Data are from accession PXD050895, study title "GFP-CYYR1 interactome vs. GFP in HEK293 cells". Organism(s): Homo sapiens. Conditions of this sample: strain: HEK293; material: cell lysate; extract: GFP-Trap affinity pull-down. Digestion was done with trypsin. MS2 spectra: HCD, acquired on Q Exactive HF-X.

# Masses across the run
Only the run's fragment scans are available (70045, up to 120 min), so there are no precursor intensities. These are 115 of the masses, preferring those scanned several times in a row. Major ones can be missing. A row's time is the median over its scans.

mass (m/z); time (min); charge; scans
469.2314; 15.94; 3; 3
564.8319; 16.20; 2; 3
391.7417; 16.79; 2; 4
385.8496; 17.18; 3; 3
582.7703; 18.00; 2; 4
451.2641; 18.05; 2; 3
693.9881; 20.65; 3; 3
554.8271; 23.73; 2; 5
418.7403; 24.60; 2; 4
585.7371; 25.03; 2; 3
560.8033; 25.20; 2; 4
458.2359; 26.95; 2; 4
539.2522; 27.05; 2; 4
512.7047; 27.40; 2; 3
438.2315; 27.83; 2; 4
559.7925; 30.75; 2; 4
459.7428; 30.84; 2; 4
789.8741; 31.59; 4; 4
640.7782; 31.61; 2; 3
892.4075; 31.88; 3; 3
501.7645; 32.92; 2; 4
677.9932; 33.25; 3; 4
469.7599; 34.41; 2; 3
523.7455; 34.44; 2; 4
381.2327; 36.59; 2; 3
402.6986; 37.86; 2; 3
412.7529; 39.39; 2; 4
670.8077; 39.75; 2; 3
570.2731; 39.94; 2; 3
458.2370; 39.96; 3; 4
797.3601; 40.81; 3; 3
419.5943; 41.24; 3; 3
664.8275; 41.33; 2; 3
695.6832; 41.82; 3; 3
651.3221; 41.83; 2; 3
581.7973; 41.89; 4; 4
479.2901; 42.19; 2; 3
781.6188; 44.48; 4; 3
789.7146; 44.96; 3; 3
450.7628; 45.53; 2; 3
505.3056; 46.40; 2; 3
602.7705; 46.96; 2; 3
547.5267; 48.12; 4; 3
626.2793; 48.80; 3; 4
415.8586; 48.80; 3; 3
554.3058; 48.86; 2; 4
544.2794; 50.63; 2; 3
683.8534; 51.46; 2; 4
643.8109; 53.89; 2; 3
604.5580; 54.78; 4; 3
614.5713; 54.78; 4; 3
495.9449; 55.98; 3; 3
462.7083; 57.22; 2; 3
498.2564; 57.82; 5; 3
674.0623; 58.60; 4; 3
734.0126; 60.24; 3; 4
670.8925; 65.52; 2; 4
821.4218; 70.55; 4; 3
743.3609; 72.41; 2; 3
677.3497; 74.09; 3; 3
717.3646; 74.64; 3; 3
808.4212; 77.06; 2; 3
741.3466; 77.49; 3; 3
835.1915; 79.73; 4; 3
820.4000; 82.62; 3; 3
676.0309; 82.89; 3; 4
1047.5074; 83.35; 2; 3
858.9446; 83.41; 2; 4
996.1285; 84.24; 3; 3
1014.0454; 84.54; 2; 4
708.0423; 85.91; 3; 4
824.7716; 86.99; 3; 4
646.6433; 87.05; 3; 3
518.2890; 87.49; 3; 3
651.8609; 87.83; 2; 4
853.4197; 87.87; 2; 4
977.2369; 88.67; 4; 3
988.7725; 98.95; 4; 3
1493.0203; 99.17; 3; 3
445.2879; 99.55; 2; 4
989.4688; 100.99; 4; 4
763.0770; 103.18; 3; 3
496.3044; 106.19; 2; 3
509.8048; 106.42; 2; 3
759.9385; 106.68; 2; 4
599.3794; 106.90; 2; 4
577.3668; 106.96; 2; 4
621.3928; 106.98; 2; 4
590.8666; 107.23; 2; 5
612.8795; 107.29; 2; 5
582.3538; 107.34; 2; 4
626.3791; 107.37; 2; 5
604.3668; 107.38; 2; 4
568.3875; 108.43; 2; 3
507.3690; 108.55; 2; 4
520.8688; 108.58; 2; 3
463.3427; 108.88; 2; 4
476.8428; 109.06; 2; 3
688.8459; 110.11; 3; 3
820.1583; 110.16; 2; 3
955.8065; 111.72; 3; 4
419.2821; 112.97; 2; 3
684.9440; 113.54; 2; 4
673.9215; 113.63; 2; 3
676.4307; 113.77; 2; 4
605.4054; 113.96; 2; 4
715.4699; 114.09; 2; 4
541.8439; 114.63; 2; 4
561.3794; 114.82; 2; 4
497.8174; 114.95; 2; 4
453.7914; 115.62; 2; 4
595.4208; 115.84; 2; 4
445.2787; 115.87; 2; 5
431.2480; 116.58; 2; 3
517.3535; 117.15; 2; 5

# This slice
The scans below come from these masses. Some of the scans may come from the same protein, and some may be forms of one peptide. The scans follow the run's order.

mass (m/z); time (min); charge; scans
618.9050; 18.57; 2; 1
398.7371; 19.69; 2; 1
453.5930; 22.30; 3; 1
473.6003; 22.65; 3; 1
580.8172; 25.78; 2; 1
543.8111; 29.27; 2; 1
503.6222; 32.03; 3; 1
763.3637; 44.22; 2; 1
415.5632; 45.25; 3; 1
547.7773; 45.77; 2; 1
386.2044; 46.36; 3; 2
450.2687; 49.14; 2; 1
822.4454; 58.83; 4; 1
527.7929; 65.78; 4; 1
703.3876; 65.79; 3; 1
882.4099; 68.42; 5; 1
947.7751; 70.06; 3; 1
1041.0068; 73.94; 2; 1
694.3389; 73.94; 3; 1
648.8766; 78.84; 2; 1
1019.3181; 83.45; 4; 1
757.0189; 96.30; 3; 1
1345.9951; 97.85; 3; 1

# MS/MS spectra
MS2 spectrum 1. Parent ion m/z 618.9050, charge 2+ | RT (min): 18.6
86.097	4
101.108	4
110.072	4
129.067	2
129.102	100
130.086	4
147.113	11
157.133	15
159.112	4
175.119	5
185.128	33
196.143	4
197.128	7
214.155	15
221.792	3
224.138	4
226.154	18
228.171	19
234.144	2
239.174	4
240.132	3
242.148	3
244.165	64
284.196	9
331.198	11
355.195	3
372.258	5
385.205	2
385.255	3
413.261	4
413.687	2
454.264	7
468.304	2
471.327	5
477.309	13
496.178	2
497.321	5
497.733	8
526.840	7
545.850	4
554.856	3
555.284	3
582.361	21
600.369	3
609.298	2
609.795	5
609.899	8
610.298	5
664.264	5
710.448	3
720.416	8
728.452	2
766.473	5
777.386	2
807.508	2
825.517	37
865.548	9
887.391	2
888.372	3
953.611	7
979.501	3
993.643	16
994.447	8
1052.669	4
Interpretation: ALVKPKEVKPK
Probability correct: 99%
Not ruled out: none
Interpreted peaks: Imm-L/I 86.10 | Imm-K 101.11 | y1-H2O 129.10 | y1-NH3 130.09 | y1 147.11 | a2 157.13 | b2 185.13 | y2-H2O 226.15 | int VK 228.17 | y2 244.17 | b3 284.20 | int PKE 355.20 | y3 372.26 | y7 2+ 413.26 | int PKEV 454.26 | y8-H2O 2+ 468.30 | y4 471.33 | y8 2+ 477.31 | b9 2+ 497.32 | y9 2+ 526.84 | b10 2+ 545.85 | y5-H2O 582.36 | y5 600.37 | precursor-H2O 2+ 609.90 | y6-H2O 710.45 | b7 766.47 | y7-H2O 807.51 | y7 825.52 | b8 865.55 | y8 953.61 | b9 993.64 | y9 1052.67

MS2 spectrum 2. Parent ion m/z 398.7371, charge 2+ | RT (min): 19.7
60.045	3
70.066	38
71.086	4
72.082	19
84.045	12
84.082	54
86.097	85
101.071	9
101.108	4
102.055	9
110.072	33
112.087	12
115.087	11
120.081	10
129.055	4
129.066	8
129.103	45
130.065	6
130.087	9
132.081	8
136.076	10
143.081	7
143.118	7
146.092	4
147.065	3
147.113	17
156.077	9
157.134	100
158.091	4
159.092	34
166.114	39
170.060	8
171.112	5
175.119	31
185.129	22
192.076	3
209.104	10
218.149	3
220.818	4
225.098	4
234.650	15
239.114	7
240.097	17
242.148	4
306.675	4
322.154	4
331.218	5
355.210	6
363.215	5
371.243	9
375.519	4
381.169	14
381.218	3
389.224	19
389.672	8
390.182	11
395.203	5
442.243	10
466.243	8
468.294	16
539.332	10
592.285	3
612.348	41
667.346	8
Interpretation: ALGISHAK
Probability correct: 99%
Not ruled out: none
Interpreted peaks: Imm-S 60.05 | Imm-K-NH3 84.08 | Imm-L/I 86.10 | Imm-K 101.11 | Imm-H 110.07 | y1-H2O 129.10 | y1-NH3 130.09 | y1 147.11 | a2 157.13 | b2 185.13 | y2 218.15 | b3 242.15 | y6 2+ 306.68 | y3 355.21 | y7 2+ 363.22 | int GISH 395.20 | y4 442.24 | y6 612.35

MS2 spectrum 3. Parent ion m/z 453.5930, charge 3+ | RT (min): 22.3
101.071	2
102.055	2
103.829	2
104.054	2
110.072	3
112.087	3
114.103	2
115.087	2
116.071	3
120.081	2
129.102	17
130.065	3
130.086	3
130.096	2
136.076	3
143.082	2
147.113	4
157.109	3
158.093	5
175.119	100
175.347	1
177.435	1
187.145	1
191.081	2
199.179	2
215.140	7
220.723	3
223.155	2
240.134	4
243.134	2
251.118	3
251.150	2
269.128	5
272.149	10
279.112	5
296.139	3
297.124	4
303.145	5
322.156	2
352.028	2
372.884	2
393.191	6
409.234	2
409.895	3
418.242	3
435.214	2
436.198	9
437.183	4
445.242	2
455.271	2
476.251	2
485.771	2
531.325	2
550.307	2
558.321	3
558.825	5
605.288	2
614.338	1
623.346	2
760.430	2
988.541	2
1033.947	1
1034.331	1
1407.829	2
Interpretation: LEKEVTQIKDR
Probability correct: 99%
Not ruled out: none
Interpreted peaks: Imm-Q 101.07 | Imm-E 102.06 | Imm-R-NH3 112.09 | y1-H2O 157.11 | y1-NH3 158.09 | y1 175.12 | a2 215.14 | b2 243.13 | y9 3+ 372.88 | y3 418.24 | y8-H2O 2+ 485.77 | y4 531.33 | y9-NH3 2+ 550.31 | y9 2+ 558.83 | y10-H2O 2+ 614.34 | y10 2+ 623.35 | y6 760.43 | y8 988.54

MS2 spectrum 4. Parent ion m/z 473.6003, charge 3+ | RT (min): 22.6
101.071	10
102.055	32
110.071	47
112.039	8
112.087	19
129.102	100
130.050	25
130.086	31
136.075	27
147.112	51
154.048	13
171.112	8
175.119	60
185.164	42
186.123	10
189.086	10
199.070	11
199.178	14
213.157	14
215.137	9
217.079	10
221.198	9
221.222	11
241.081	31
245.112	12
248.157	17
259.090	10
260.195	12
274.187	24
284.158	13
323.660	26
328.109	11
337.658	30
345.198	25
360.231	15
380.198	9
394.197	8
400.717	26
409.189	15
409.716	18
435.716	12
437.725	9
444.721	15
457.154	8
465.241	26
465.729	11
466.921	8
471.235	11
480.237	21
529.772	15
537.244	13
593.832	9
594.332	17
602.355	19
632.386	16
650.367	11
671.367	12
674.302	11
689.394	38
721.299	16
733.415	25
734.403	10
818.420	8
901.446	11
Interpretation: RHDQHITAVLTK
Probability correct: 99%
Not ruled out: none
Interpreted peaks: Imm-H 110.07 | Imm-R-NH3 112.09 | y1-H2O 129.10 | y1-NH3 130.09 | y1 147.11 | y2 248.16 | b5 2+ 337.66 | b6 2+ 394.20 | b3 409.19 | b7-H2O 2+ 435.72 | b7 2+ 444.72 | b8-H2O 2+ 471.24 | b8 2+ 480.24 | b9 2+ 529.77 | b4 537.24 | y6 632.39 | b5 674.30

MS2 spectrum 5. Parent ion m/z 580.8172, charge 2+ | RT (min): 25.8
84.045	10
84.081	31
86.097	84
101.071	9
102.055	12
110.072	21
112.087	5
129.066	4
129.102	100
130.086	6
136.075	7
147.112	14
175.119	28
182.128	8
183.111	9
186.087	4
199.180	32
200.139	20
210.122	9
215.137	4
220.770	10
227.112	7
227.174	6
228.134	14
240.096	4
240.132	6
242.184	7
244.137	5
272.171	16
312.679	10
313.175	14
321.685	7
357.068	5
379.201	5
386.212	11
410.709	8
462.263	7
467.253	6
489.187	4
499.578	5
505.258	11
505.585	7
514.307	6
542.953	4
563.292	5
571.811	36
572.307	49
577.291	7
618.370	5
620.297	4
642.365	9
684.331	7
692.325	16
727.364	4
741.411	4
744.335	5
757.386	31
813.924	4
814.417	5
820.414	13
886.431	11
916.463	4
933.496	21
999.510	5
Interpretation: QVLKDDSLSR
Probability correct: 99%
Not ruled out: none
Interpreted peaks: Imm-Q-NH3 84.05 | Imm-K-NH3 84.08 | Imm-L/I 86.10 | a1 101.07 | Imm-R-NH3 112.09 | y1 175.12 | a2 200.14 | b2-H2O 210.12 | b2 228.13 | y2-H2O 244.14 | y7 2+ 410.71 | y4 462.26 | y8 2+ 467.25 | precursor-H2O 2+ 571.81 | precursor-NH3 2+ 572.31 | y5 577.29 | y6 692.33 | y7 820.41 | y8-NH3 916.46 | y8 933.50
Further peaks fit a co-eluting peptide: LLKEQEIEDQKNPR (3+), giving b2 227.17 | y2 272.17 | y3 386.21 | y4 514.31 | y5 642.37 | b6 741.41 | y7 886.43

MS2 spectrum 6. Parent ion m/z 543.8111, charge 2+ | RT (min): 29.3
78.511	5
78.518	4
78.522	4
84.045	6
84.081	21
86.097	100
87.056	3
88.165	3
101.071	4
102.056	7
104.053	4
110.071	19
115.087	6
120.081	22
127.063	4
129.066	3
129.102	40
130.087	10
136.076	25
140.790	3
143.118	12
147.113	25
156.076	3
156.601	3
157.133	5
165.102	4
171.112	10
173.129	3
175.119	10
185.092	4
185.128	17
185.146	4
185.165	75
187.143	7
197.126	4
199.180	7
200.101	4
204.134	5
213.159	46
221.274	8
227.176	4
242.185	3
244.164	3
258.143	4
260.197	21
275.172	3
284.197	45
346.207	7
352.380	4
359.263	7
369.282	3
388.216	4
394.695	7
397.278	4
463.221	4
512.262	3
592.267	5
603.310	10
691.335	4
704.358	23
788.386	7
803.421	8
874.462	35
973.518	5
Interpretation: IVAVTGAEAQK
Probability correct: 99%
Not ruled out: none
Interpreted peaks: Imm-E-H2O 84.05 | Imm-K-NH3 84.08 | Imm-L/I 86.10 | Imm-Q 101.07 | Imm-E 102.06 | int GA 129.07 | y1-H2O 129.10 | y1-NH3 130.09 | int VA-CO 143.12 | y1 147.11 | int VA 171.11 | a2 185.17 | int AQ 200.10 | b2 213.16 | y2-NH3 258.14 | y2 275.17 | b3 284.20 | y3 346.21 | y6 603.31 | y7 704.36 | y8 803.42 | y9 874.46

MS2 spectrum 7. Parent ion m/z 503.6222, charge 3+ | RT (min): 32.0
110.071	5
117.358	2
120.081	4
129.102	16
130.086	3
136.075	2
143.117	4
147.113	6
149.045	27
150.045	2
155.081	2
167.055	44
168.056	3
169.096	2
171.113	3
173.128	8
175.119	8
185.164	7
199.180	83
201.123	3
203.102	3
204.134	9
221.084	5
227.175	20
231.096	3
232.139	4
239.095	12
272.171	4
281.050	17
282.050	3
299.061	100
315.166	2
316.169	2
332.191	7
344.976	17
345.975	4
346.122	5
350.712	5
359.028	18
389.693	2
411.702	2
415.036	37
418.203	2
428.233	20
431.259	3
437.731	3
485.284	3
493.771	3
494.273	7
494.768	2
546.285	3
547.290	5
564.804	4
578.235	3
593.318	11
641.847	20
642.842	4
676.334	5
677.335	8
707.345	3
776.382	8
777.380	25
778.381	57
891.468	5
Interpretation: LLPGLEADSKPGRR
Probability correct: 90%
Not ruled out: none
Interpreted peaks: y1 175.12 | a2 199.18 | b2 227.18 | y6 2+ 350.71 | y12 3+ 428.23 | y10 2+ 564.80 | y11 2+ 593.32 | y12 2+ 641.85

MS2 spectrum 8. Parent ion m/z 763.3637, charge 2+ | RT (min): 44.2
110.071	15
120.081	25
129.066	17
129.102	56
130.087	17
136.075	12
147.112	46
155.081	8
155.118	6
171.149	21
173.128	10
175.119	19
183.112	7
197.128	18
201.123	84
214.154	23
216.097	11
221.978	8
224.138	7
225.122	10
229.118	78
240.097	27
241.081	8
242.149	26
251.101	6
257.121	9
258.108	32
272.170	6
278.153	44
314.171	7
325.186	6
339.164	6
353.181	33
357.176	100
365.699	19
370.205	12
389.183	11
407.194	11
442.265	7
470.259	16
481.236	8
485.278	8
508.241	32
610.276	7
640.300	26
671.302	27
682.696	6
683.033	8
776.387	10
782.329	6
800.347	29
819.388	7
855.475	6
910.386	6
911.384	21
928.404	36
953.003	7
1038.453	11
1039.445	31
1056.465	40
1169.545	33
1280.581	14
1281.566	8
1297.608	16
Interpretation: VEQLQQEYTEMK
Probability correct: 99%
Not ruled out: none
Interpreted peaks: y1-H2O 129.10 | y1-NH3 130.09 | Imm-Y 136.08 | y1 147.11 | a2 201.12 | int QL-CO 214.15 | b2 229.12 | int EQ-H2O 240.10 | int QL 242.15 | int QQ 257.12 | int EQ 258.11 | y2 278.15 | b3-H2O 339.16 | b3 357.18 | int QLQ 370.21 | y3-H2O 389.18 | y3 407.19 | a4 442.27 | b4 470.26 | y4 508.24 | y10-H2O 2+ 640.30 | y5 671.30 | y6-H2O 782.33 | y6 800.35 | y7-H2O 910.39 | y7-NH3 911.38 | y7 928.40 | y8-H2O 1038.45 | y8-NH3 1039.45 | y8 1056.47 | y9 1169.55 | y10-NH3 1280.58 | y10 1297.61

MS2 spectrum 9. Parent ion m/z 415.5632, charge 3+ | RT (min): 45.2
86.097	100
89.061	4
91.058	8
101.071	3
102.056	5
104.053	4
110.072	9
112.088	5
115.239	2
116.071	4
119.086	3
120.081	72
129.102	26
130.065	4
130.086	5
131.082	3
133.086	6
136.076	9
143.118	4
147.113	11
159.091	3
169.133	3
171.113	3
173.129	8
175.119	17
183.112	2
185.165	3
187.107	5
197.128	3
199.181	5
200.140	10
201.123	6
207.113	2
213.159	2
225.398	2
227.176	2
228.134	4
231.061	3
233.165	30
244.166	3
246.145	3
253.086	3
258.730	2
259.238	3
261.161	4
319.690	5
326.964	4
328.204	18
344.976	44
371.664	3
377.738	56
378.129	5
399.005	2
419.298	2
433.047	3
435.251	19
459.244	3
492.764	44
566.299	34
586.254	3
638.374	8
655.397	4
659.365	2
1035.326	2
Interpretation: LFDDVPQVRR
Probability correct: 95%
Not ruled out: none
Interpreted peaks: Imm-L/I 86.10 | Imm-Q 101.07 | Imm-R-NH3 112.09 | Imm-F 120.08 | int VP-CO 169.13 | y1 175.12 | int VP 197.13 | int QV-CO 200.14 | int QV 228.13 | int DD 231.06 | a2 233.17 | b2 261.16 | y5-NH3 2+ 319.69 | y5 2+ 328.20 | y6 2+ 377.74 | int FDD 378.13 | y7 2+ 435.25 | y8 2+ 492.76 | y9 2+ 566.30 | y5-NH3 638.37 | y5 655.40

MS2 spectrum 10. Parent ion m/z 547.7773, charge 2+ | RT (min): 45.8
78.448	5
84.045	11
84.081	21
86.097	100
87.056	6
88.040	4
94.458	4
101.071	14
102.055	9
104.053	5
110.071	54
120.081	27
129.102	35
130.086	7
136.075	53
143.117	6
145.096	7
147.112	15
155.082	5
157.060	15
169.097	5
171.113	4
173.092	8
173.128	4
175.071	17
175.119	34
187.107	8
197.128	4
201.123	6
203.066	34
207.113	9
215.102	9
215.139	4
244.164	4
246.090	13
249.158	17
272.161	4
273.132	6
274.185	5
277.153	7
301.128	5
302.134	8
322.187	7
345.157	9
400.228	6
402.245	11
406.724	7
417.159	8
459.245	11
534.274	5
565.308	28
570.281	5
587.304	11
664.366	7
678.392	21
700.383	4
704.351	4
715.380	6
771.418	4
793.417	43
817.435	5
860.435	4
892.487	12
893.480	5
Interpretation: SDVDLYQVR
Probability correct: 99%
Not ruled out: none
Interpreted peaks: Imm-Q-NH3 84.05 | Imm-L/I 86.10 | Imm-D 88.04 | Imm-Q 101.07 | Imm-Y 136.08 | a2 175.07 | y1 175.12 | int DV-CO 187.11 | b2 203.07 | int DV 215.10 | int LY-CO 249.16 | y2 274.19 | int LY 277.15 | b3 302.13 | y3 402.25 | b4 417.16 | y4 565.31 | y5 678.39 | y6 793.42 | y7 892.49

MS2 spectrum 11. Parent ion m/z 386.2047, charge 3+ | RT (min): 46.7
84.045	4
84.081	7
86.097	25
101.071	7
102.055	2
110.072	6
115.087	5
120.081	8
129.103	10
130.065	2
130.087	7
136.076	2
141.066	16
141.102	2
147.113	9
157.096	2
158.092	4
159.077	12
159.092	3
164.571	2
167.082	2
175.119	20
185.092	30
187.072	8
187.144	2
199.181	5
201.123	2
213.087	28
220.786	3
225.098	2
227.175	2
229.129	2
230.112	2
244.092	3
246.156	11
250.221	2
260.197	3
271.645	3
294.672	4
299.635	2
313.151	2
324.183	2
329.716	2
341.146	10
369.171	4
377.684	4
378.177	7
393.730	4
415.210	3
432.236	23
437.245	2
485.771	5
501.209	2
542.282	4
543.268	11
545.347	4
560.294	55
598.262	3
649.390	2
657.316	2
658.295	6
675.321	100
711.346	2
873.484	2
Interpretation: ADPSHFELLK
Probability correct: 99%
Not ruled out: none
Interpreted peaks: Imm-E-H2O 84.05 | Imm-K-NH3 84.08 | Imm-L/I 86.10 | Imm-E 102.06 | Imm-H 110.07 | Imm-F 120.08 | y1-H2O 129.10 | y1-NH3 130.09 | y1 147.11 | a2 159.08 | b2 187.07 | y3 2+ 187.14 | y2 260.20 | y8 3+ 324.18 | y6 2+ 393.73 | y7 2+ 437.25 | y8 2+ 485.77 | y5 649.39 | y7 873.48

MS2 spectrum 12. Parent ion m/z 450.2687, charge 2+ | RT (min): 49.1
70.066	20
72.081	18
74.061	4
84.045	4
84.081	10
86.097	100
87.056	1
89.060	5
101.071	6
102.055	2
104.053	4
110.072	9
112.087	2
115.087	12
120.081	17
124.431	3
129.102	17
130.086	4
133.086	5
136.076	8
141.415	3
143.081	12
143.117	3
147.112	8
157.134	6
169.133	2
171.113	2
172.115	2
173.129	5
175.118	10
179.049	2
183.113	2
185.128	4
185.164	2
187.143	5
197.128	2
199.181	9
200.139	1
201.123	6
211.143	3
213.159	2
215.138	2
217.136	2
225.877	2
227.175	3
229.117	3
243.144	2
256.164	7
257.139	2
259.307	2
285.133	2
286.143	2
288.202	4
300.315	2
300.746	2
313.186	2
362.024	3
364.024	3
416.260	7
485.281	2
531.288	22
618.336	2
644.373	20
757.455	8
Interpretation: AALLDQIR
Probability correct: 99%
Not ruled out: none
Interpreted peaks: Imm-Q-NH3 84.05 | Imm-L/I 86.10 | Imm-Q 101.07 | Imm-R-NH3 112.09 | a2 115.09 | b2 143.08 | int AL-CO 157.13 | y1 175.12 | int AL 185.13 | int LL-CO 199.18 | int LD-CO 201.12 | int LL 227.18 | int LD 229.12 | b3 256.16 | y4-H2O 2+ 257.14 | y2 288.20 | y3 416.26 | y4 531.29 | y5 644.37 | y6 757.46

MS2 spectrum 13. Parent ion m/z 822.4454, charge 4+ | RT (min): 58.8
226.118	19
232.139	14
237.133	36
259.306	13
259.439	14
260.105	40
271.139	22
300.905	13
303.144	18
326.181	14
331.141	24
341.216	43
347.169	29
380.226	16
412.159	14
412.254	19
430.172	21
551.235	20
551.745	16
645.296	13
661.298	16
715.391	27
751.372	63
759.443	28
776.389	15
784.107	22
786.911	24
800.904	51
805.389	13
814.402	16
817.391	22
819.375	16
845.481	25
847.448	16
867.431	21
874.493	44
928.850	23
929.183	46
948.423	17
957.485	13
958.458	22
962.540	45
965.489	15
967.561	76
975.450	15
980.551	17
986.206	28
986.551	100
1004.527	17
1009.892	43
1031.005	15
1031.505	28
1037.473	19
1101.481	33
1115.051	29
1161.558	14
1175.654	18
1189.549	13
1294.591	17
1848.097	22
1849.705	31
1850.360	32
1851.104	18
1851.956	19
Interpretation: GAMAATYSALNSSKPTPQLKPIESSILAQRR
Probability correct: 90%
Not ruled out: none
Interpreted peaks: b3 260.11 | b4 331.14 | b16 2+ 776.39 | y21 3+ 784.11 | y23 3+ 845.48 | y24 3+ 874.49 | y25 3+ 928.85 | y25 3+ 13C 929.18 | y26 3+ 962.54 | y17 2+ 967.56 | y28 3+ 1009.89 | y21 2+ 1175.65

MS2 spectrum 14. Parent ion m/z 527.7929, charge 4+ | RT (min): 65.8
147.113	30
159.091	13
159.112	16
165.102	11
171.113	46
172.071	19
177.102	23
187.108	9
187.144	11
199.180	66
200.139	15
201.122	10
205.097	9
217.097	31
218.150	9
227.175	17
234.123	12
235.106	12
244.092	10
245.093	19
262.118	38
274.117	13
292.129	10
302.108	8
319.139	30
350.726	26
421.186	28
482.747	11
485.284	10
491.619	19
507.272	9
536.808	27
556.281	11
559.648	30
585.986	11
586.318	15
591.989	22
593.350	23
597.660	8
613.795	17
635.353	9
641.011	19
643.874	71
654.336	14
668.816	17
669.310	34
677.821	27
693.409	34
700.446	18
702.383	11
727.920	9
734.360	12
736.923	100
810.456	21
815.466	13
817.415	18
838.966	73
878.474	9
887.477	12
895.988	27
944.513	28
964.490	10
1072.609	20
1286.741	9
Interpretation: GIFNGFSVTLKEDGVRGLAK
Probability correct: 99%
Not ruled out: none
Interpreted peaks: y1 147.11 | int SV-CO 159.11 | b2 171.11 | int NG 172.07 | int GF-CO 177.10 | int SV 187.11 | y2-H2O 200.14 | y2-NH3 201.12 | int GF 205.10 | int FS-H2O 217.10 | y2 218.15 | int FN-CO 234.12 | int FS 235.11 | int FN 262.12 | int GFS-H2O 274.12 | int GFS 292.13 | int FNG 319.14 | y7 2+ 350.73 | y14 3+ 491.62 | y10 2+ 536.81 | y16 3+ 559.65 | y11 2+ 593.35 | y17 3+ 597.66 | y12 2+ 643.87 | y13 2+ 693.41 | y7 700.45 | y14-H2O 2+ 727.92 | y14 2+ 736.92 | y15 2+ 810.46 | y8 815.47 | y16 2+ 838.97 | y17-NH3 2+ 887.48 | y17 2+ 895.99 | y9 944.51 | y10 1072.61 | y12 1286.74

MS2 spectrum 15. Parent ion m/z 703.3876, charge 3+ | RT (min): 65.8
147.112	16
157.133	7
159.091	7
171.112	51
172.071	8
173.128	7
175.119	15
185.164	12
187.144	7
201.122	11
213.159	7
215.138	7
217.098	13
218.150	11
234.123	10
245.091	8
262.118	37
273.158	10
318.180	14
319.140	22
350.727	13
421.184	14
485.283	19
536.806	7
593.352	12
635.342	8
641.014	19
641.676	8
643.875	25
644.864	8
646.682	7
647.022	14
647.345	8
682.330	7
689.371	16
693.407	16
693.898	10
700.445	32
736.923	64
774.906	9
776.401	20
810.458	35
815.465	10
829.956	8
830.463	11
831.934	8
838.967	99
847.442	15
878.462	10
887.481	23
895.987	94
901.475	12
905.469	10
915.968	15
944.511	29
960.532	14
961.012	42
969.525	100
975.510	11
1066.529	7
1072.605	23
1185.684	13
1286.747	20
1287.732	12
The same neutral mass as scan 14, in a different charge state and at about the same time. Recurring here: scan 14's y11 2+, y12, y12 2+, y13 2+, y14 2+, y15 2+, y16 2+ and y17 2+.
Interpretation: GIFNGFSVTLKEDGVRGLAK
Probability correct: 99%
Not ruled out: none
Interpreted peaks: y1 147.11 | b2 171.11 | int NG 172.07 | int TL-CO 187.14 | y2-NH3 201.12 | int TL 215.14 | y2 218.15 | int FN-CO 234.12 | int FN 262.12 | b3 318.18 | int FNG 319.14 | y7 2+ 350.73 | y10 2+ 536.81 | y11 2+ 593.35 | y12 2+ 643.88 | y18 3+ 646.68 | y18 3+ 13C 647.02 | b12 2+ 647.35 | y13 2+ 693.41 | y7 700.45 | y14 2+ 736.92 | y15 2+ 810.46 | y8 815.47 | y16-H2O 2+ 829.96 | y16-NH3 2+ 830.46 | y16 2+ 838.97 | y17-NH3 2+ 887.48 | y17 2+ 895.99 | y9 944.51 | y18-NH3 2+ 961.01 | y18 2+ 969.53 | y10 1072.61 | y11 1185.68 | y12 1286.75

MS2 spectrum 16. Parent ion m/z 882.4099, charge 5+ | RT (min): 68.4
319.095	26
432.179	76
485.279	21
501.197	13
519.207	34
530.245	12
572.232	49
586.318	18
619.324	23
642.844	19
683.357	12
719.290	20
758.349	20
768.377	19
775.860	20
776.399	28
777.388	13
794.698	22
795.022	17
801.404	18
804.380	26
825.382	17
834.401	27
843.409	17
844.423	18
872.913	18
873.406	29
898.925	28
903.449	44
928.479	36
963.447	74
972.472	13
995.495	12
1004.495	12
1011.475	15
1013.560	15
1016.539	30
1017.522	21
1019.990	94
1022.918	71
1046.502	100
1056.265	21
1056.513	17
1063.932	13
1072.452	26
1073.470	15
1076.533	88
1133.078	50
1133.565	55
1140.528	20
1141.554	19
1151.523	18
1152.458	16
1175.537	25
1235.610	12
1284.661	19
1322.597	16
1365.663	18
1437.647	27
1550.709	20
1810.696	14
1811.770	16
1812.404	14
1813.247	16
Interpretation: LSSQFENSVYKGDDDDEDVIILEENSTPKPAVDHDIDMK
Probability correct: 90%
Not ruled out: none
Interpreted peaks: y12 2+ 683.36 | y6 758.35 | y14-H2O 2+ 768.38 | y14 2+ 777.39 | y15 2+ 834.40 | y16 2+ 898.93 | y17 2+ 963.45 | y18-NH3 2+ 1011.48 | y18 2+ 1019.99 | b18 2+ 1022.92 | b19-NH3 2+ 1063.93 | b19 2+ 1072.45 | y19 2+ 1076.53 | y20 2+ 1133.08 | y10 1140.53 | y12 1365.66 | b13-H2O 1437.65

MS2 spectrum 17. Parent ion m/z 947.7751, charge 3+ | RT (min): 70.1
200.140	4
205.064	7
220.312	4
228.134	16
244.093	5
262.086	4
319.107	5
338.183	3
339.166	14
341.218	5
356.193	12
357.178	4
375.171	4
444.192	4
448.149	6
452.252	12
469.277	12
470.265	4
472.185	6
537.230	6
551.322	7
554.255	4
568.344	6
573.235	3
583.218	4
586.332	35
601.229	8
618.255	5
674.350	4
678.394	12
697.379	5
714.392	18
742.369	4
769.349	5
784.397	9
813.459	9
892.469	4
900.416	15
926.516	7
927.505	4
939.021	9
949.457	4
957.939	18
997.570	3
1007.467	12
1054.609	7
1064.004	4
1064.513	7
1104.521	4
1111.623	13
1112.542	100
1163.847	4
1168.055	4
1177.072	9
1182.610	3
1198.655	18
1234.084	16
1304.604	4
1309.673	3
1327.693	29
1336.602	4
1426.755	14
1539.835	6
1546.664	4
Interpretation: GIGM(+15.99)NEPLVDCEGYPRSDVDLYQVR
Probability correct: 90%
Not ruled out: none
Interpreted peaks: a3 200.14 | int GM(+15.99) 205.06 | b3 228.13 | int NE 244.09 | int M(+15.99)N 262.09 | int GM(+15.99)N 319.11 | b4 375.17 | int GM(+15.99)NE 448.15 | b5-NH3 472.19 | b6-CH4SO 554.26 | b6-NH3 601.23 | b6 618.26 | y11 2+ 674.35 | y5 678.39 | y13 2+ 784.40 | y15 2+ 900.42 | y16 2+ 957.94 | y17 2+ 1007.47 | y18 2+ 1064.00 | y18 2+ 13C 1064.51 | y19 2+ 1112.54 | y20-H2O 2+ 1168.06 | y20 2+ 1177.07 | y21 2+ 1234.08

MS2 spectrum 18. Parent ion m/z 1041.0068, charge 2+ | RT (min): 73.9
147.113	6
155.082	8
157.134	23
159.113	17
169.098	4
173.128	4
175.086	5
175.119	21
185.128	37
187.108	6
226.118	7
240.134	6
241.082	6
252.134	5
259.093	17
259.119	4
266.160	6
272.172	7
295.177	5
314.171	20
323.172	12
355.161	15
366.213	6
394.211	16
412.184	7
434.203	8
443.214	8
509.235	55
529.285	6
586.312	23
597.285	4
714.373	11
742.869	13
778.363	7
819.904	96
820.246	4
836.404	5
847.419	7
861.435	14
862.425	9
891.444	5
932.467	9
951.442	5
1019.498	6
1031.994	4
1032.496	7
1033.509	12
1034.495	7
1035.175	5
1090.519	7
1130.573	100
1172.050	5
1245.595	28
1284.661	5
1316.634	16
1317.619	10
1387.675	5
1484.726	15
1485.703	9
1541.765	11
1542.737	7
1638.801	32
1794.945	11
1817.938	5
Interpretation: ALEEPGPAADPTAFQGPWAR
Probability correct: 99%
Not ruled out: none
Interpreted peaks: int PG 155.08 | a2 157.13 | int PA 169.10 | y1 175.12 | b2 185.13 | int GPA 226.12 | int PAA 240.13 | int EE-H2O 241.08 | int PGP 252.13 | int EE 259.09 | b3 314.17 | int PGPA 323.17 | int PAAD 355.16 | int PGPAA 394.21 | b4 443.21 | int PGPAAD 509.24 | y4 529.29 | y5 586.31 | b6 597.29 | y6 714.37 | y14 2+ 742.87 | y16 2+ 819.90 | b9 836.40 | y7 861.44 | y8 932.47 | b10 951.44 | precursor-H2O 2+ 1031.99 | precursor-NH3 2+ 1032.50 | y9 1033.51 | y10 1130.57 | y11 1245.60 | y12 1316.63 | y13 1387.68 | y14 1484.73 | y15 1541.77 | y16 1638.80

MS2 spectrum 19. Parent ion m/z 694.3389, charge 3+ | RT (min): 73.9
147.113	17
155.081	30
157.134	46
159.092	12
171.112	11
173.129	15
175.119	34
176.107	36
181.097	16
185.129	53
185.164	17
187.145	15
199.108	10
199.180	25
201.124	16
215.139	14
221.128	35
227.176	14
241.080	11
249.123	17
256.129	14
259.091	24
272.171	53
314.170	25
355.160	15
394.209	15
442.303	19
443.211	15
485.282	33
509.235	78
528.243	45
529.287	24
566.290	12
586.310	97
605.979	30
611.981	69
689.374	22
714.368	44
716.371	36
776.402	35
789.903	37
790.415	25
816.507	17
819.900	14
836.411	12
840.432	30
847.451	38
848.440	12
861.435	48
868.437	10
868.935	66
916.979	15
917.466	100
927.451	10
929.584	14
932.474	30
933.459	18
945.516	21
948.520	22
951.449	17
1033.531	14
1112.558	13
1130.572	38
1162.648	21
The same neutral mass as scan 18, in a different charge state and at about the same time. Recurring here: scan 18's y4, y5, y6, y7, y8, y9, y10 and y16 2+.
Interpretation: ALEEPGPAADPTAFQGPWAR
Probability correct: 99%
Not ruled out: none
Interpreted peaks: a2 157.13 | Imm-W 159.09 | y1 175.12 | b2 185.13 | b3 314.17 | int PAAD 355.16 | int PGPAA 394.21 | b4 443.21 | int PGPAAD 509.24 | y4 529.29 | y5 586.31 | y6 714.37 | y16 2+ 819.90 | b9 836.41 | y7 861.44 | y8 932.47 | b10 951.45 | y9 1033.53 | y10-H2O 1112.56 | y10 1130.57

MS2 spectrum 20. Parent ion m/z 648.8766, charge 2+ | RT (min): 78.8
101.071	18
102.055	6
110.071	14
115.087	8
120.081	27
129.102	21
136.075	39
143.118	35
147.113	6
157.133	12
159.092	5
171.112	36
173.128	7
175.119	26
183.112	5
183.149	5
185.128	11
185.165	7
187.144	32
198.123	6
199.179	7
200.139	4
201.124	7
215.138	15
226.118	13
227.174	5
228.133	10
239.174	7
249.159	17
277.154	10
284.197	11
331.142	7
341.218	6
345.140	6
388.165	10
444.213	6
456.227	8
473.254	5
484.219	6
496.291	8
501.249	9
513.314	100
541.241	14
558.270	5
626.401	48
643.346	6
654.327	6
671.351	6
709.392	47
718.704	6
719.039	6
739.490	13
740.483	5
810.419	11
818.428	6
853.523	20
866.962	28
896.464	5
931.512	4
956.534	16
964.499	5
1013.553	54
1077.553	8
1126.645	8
Interpretation: GLLGCNIIPLQR
Probability correct: 99%
Not ruled out: none
Interpreted peaks: Imm-Q 101.07 | a2 143.12 | b2 171.11 | y1 175.12 | int LL-CO 199.18 | int NI-CO 200.14 | int LL 227.17 | int NI 228.13 | b3 284.20 | int CNI 331.14 | b4 341.22 | int LGCN 388.17 | y4-NH3 496.29 | y4 513.31 | b6-NH3 541.24 | b6 558.27 | y5 626.40 | b7-NH3 654.33 | b7 671.35 | y6 739.49 | y7 853.52 | y8 956.53 | y9 1013.55 | y10 1126.65

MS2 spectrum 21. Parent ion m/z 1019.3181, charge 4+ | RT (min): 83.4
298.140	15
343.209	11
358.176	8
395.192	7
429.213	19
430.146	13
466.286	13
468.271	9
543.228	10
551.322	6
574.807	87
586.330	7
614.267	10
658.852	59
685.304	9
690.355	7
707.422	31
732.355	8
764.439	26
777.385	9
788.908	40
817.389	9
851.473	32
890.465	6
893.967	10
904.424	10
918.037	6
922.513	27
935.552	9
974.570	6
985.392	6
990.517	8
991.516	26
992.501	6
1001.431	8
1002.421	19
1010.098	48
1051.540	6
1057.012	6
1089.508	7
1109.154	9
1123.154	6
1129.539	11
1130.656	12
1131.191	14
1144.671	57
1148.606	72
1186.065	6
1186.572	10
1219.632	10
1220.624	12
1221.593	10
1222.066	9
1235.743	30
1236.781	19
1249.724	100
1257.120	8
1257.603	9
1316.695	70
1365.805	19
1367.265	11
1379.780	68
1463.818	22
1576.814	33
Interpretation: GQRLPQALAPLPPRLPELAPTAPLPYPAPEASGPPAVAPR
Probability correct: 90%
Not ruled out: none
Interpreted peaks: int APE 298.14 | y3 343.21 | int PYP 358.18 | int PAPE 395.19 | int PYPA 429.21 | b9 2+ 468.27 | y12 2+ 574.81 | y14 2+ 658.85 | y7 707.42 | y8 764.44 | y16 2+ 788.91 | y9 851.47 | y18 2+ 893.97 | b17 2+ 918.04 | y10 922.51 | b9 935.55 | b18 2+ 974.57 | b19 2+ 1010.10 | y11 1051.54 | b21 2+ 1109.15 | b22 2+ 1144.67 | y12 1148.61 | y13 1219.63 | b24 2+ 1249.72 | y14 1316.70 | b26 2+ 1379.78 | b28 2+ 1463.82 | y16 1576.81

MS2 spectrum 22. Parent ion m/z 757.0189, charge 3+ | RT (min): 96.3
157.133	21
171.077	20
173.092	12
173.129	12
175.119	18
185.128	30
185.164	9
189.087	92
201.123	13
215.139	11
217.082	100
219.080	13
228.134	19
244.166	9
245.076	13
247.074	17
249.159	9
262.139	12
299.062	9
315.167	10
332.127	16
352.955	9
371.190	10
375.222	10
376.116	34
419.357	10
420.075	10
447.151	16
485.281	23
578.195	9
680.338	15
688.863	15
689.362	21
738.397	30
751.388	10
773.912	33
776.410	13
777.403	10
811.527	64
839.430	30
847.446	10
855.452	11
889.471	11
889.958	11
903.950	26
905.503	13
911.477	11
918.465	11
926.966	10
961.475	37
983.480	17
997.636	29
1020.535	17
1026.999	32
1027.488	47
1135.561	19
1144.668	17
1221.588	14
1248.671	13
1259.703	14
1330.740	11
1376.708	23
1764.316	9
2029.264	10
Interpretation: SEMDEMAVQLDDVFRQLDK
Probability correct: 99%
Not ruled out: none
Interpreted peaks: a2 189.09 | b2 217.08 | int MD-CO 219.08 | int VQ 228.13 | int DE 245.08 | int MD 247.07 | y2 262.14 | int EMA 332.13 | y3 375.22 | int EMD 376.12 | int DEMA 447.15 | y4-H2O 485.28 | y11-NH3 2+ 680.34 | y11 2+ 688.86 | y11 2+ 13C 689.36 | y12 2+ 738.40 | y13 2+ 773.91 | y14 2+ 839.43 | y15 2+ 903.95 | y7 905.50 | y16 2+ 961.48 | y8 1020.54 | y17 2+ 1027.00 | y9 1135.56 | y10 1248.67 | y11 1376.71

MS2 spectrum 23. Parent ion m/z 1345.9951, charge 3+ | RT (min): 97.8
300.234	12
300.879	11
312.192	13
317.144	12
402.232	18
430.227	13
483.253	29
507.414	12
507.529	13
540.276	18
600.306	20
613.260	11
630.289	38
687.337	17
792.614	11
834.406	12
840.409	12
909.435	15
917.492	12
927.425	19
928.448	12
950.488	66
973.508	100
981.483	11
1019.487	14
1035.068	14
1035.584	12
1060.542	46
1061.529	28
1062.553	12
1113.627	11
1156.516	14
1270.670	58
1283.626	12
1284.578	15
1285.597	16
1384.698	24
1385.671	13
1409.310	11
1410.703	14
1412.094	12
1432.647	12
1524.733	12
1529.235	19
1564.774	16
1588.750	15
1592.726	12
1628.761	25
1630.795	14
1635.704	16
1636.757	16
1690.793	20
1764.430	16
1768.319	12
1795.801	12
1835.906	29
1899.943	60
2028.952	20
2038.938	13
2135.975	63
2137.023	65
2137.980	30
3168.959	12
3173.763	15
Interpretation: no confident match

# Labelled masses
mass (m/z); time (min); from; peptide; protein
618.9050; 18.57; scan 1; ALVKPKEVKPK; RPL29
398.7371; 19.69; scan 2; ALGISHAK; DHX30
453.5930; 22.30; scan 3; LEKEVTQIKDR; HAUS3
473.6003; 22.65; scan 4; RHDQHITAVLTK; RPAP1
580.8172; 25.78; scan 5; QVLKDDSLSR; LEMD3
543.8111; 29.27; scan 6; IVAVTGAEAQK; AARS1
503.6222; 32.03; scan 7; LLPGLEADSKPGRR; DNAAF5
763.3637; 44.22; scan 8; VEQLQQEYTEMK; TRIM25
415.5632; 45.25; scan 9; LFDDVPQVRR; DNAAF5
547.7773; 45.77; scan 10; SDVDLYQVR; PSMD9
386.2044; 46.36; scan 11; ADPSHFELLK; RPS6KA1
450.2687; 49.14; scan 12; AALLDQIR; WASL
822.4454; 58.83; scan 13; GAMAATYSALNSSKPTPQLKPIESSILAQRR; RPS6KA1
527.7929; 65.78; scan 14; GIFNGFSVTLKEDGVRGLAK; SLC25A3
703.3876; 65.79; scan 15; GIFNGFSVTLKEDGVRGLAK; SLC25A3
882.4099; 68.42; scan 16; LSSQFENSVYKGDDDDEDVIILEENSTPKPAVDHDIDMK; MORC3
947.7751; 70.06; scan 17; GIGM(+15.99)NEPLVDCEGYPRSDVDLYQVR; PSMD9
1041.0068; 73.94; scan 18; ALEEPGPAADPTAFQGPWAR; DNAAF5
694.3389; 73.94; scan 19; ALEEPGPAADPTAFQGPWAR; DNAAF5
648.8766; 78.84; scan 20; GLLGCNIIPLQR; PSMD9
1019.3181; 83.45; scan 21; GQRLPQALAPLPPRLPELAPTAPLPYPAPEASGPPAVAPR; VPS37B
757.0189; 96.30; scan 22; SEMDEMAVQLDDVFRQLDK; MORC3
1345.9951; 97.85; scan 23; not assigned; -

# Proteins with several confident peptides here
- Scans 7, 9, 18 and 19: 3 peptides of Dynein axonemal assembly factor 5 (DNAAF5, Q86Y56). These scans cover residues 34-47, 56-75 and 254-263 of its 855 residues.
- Scans 10, 17 and 20: 3 peptides of 26S proteasome non-ATPase regulatory subunit 9 (PSMD9, O00233). These scans cover residues 49-73 and 212-223 of its 223 residues.
- Scans 11 and 13: 2 peptides of Ribosomal protein S6 kinase alpha-1 (RPS6KA1, Q15418). These scans cover residues 57-66 and 696-726 of its 735 residues.
- Scans 16 and 22: 2 peptides of MORC family CW-type zinc finger protein 3 (MORC3, Q14149). These scans cover residues 559-597 and 807-825 of its 939 residues.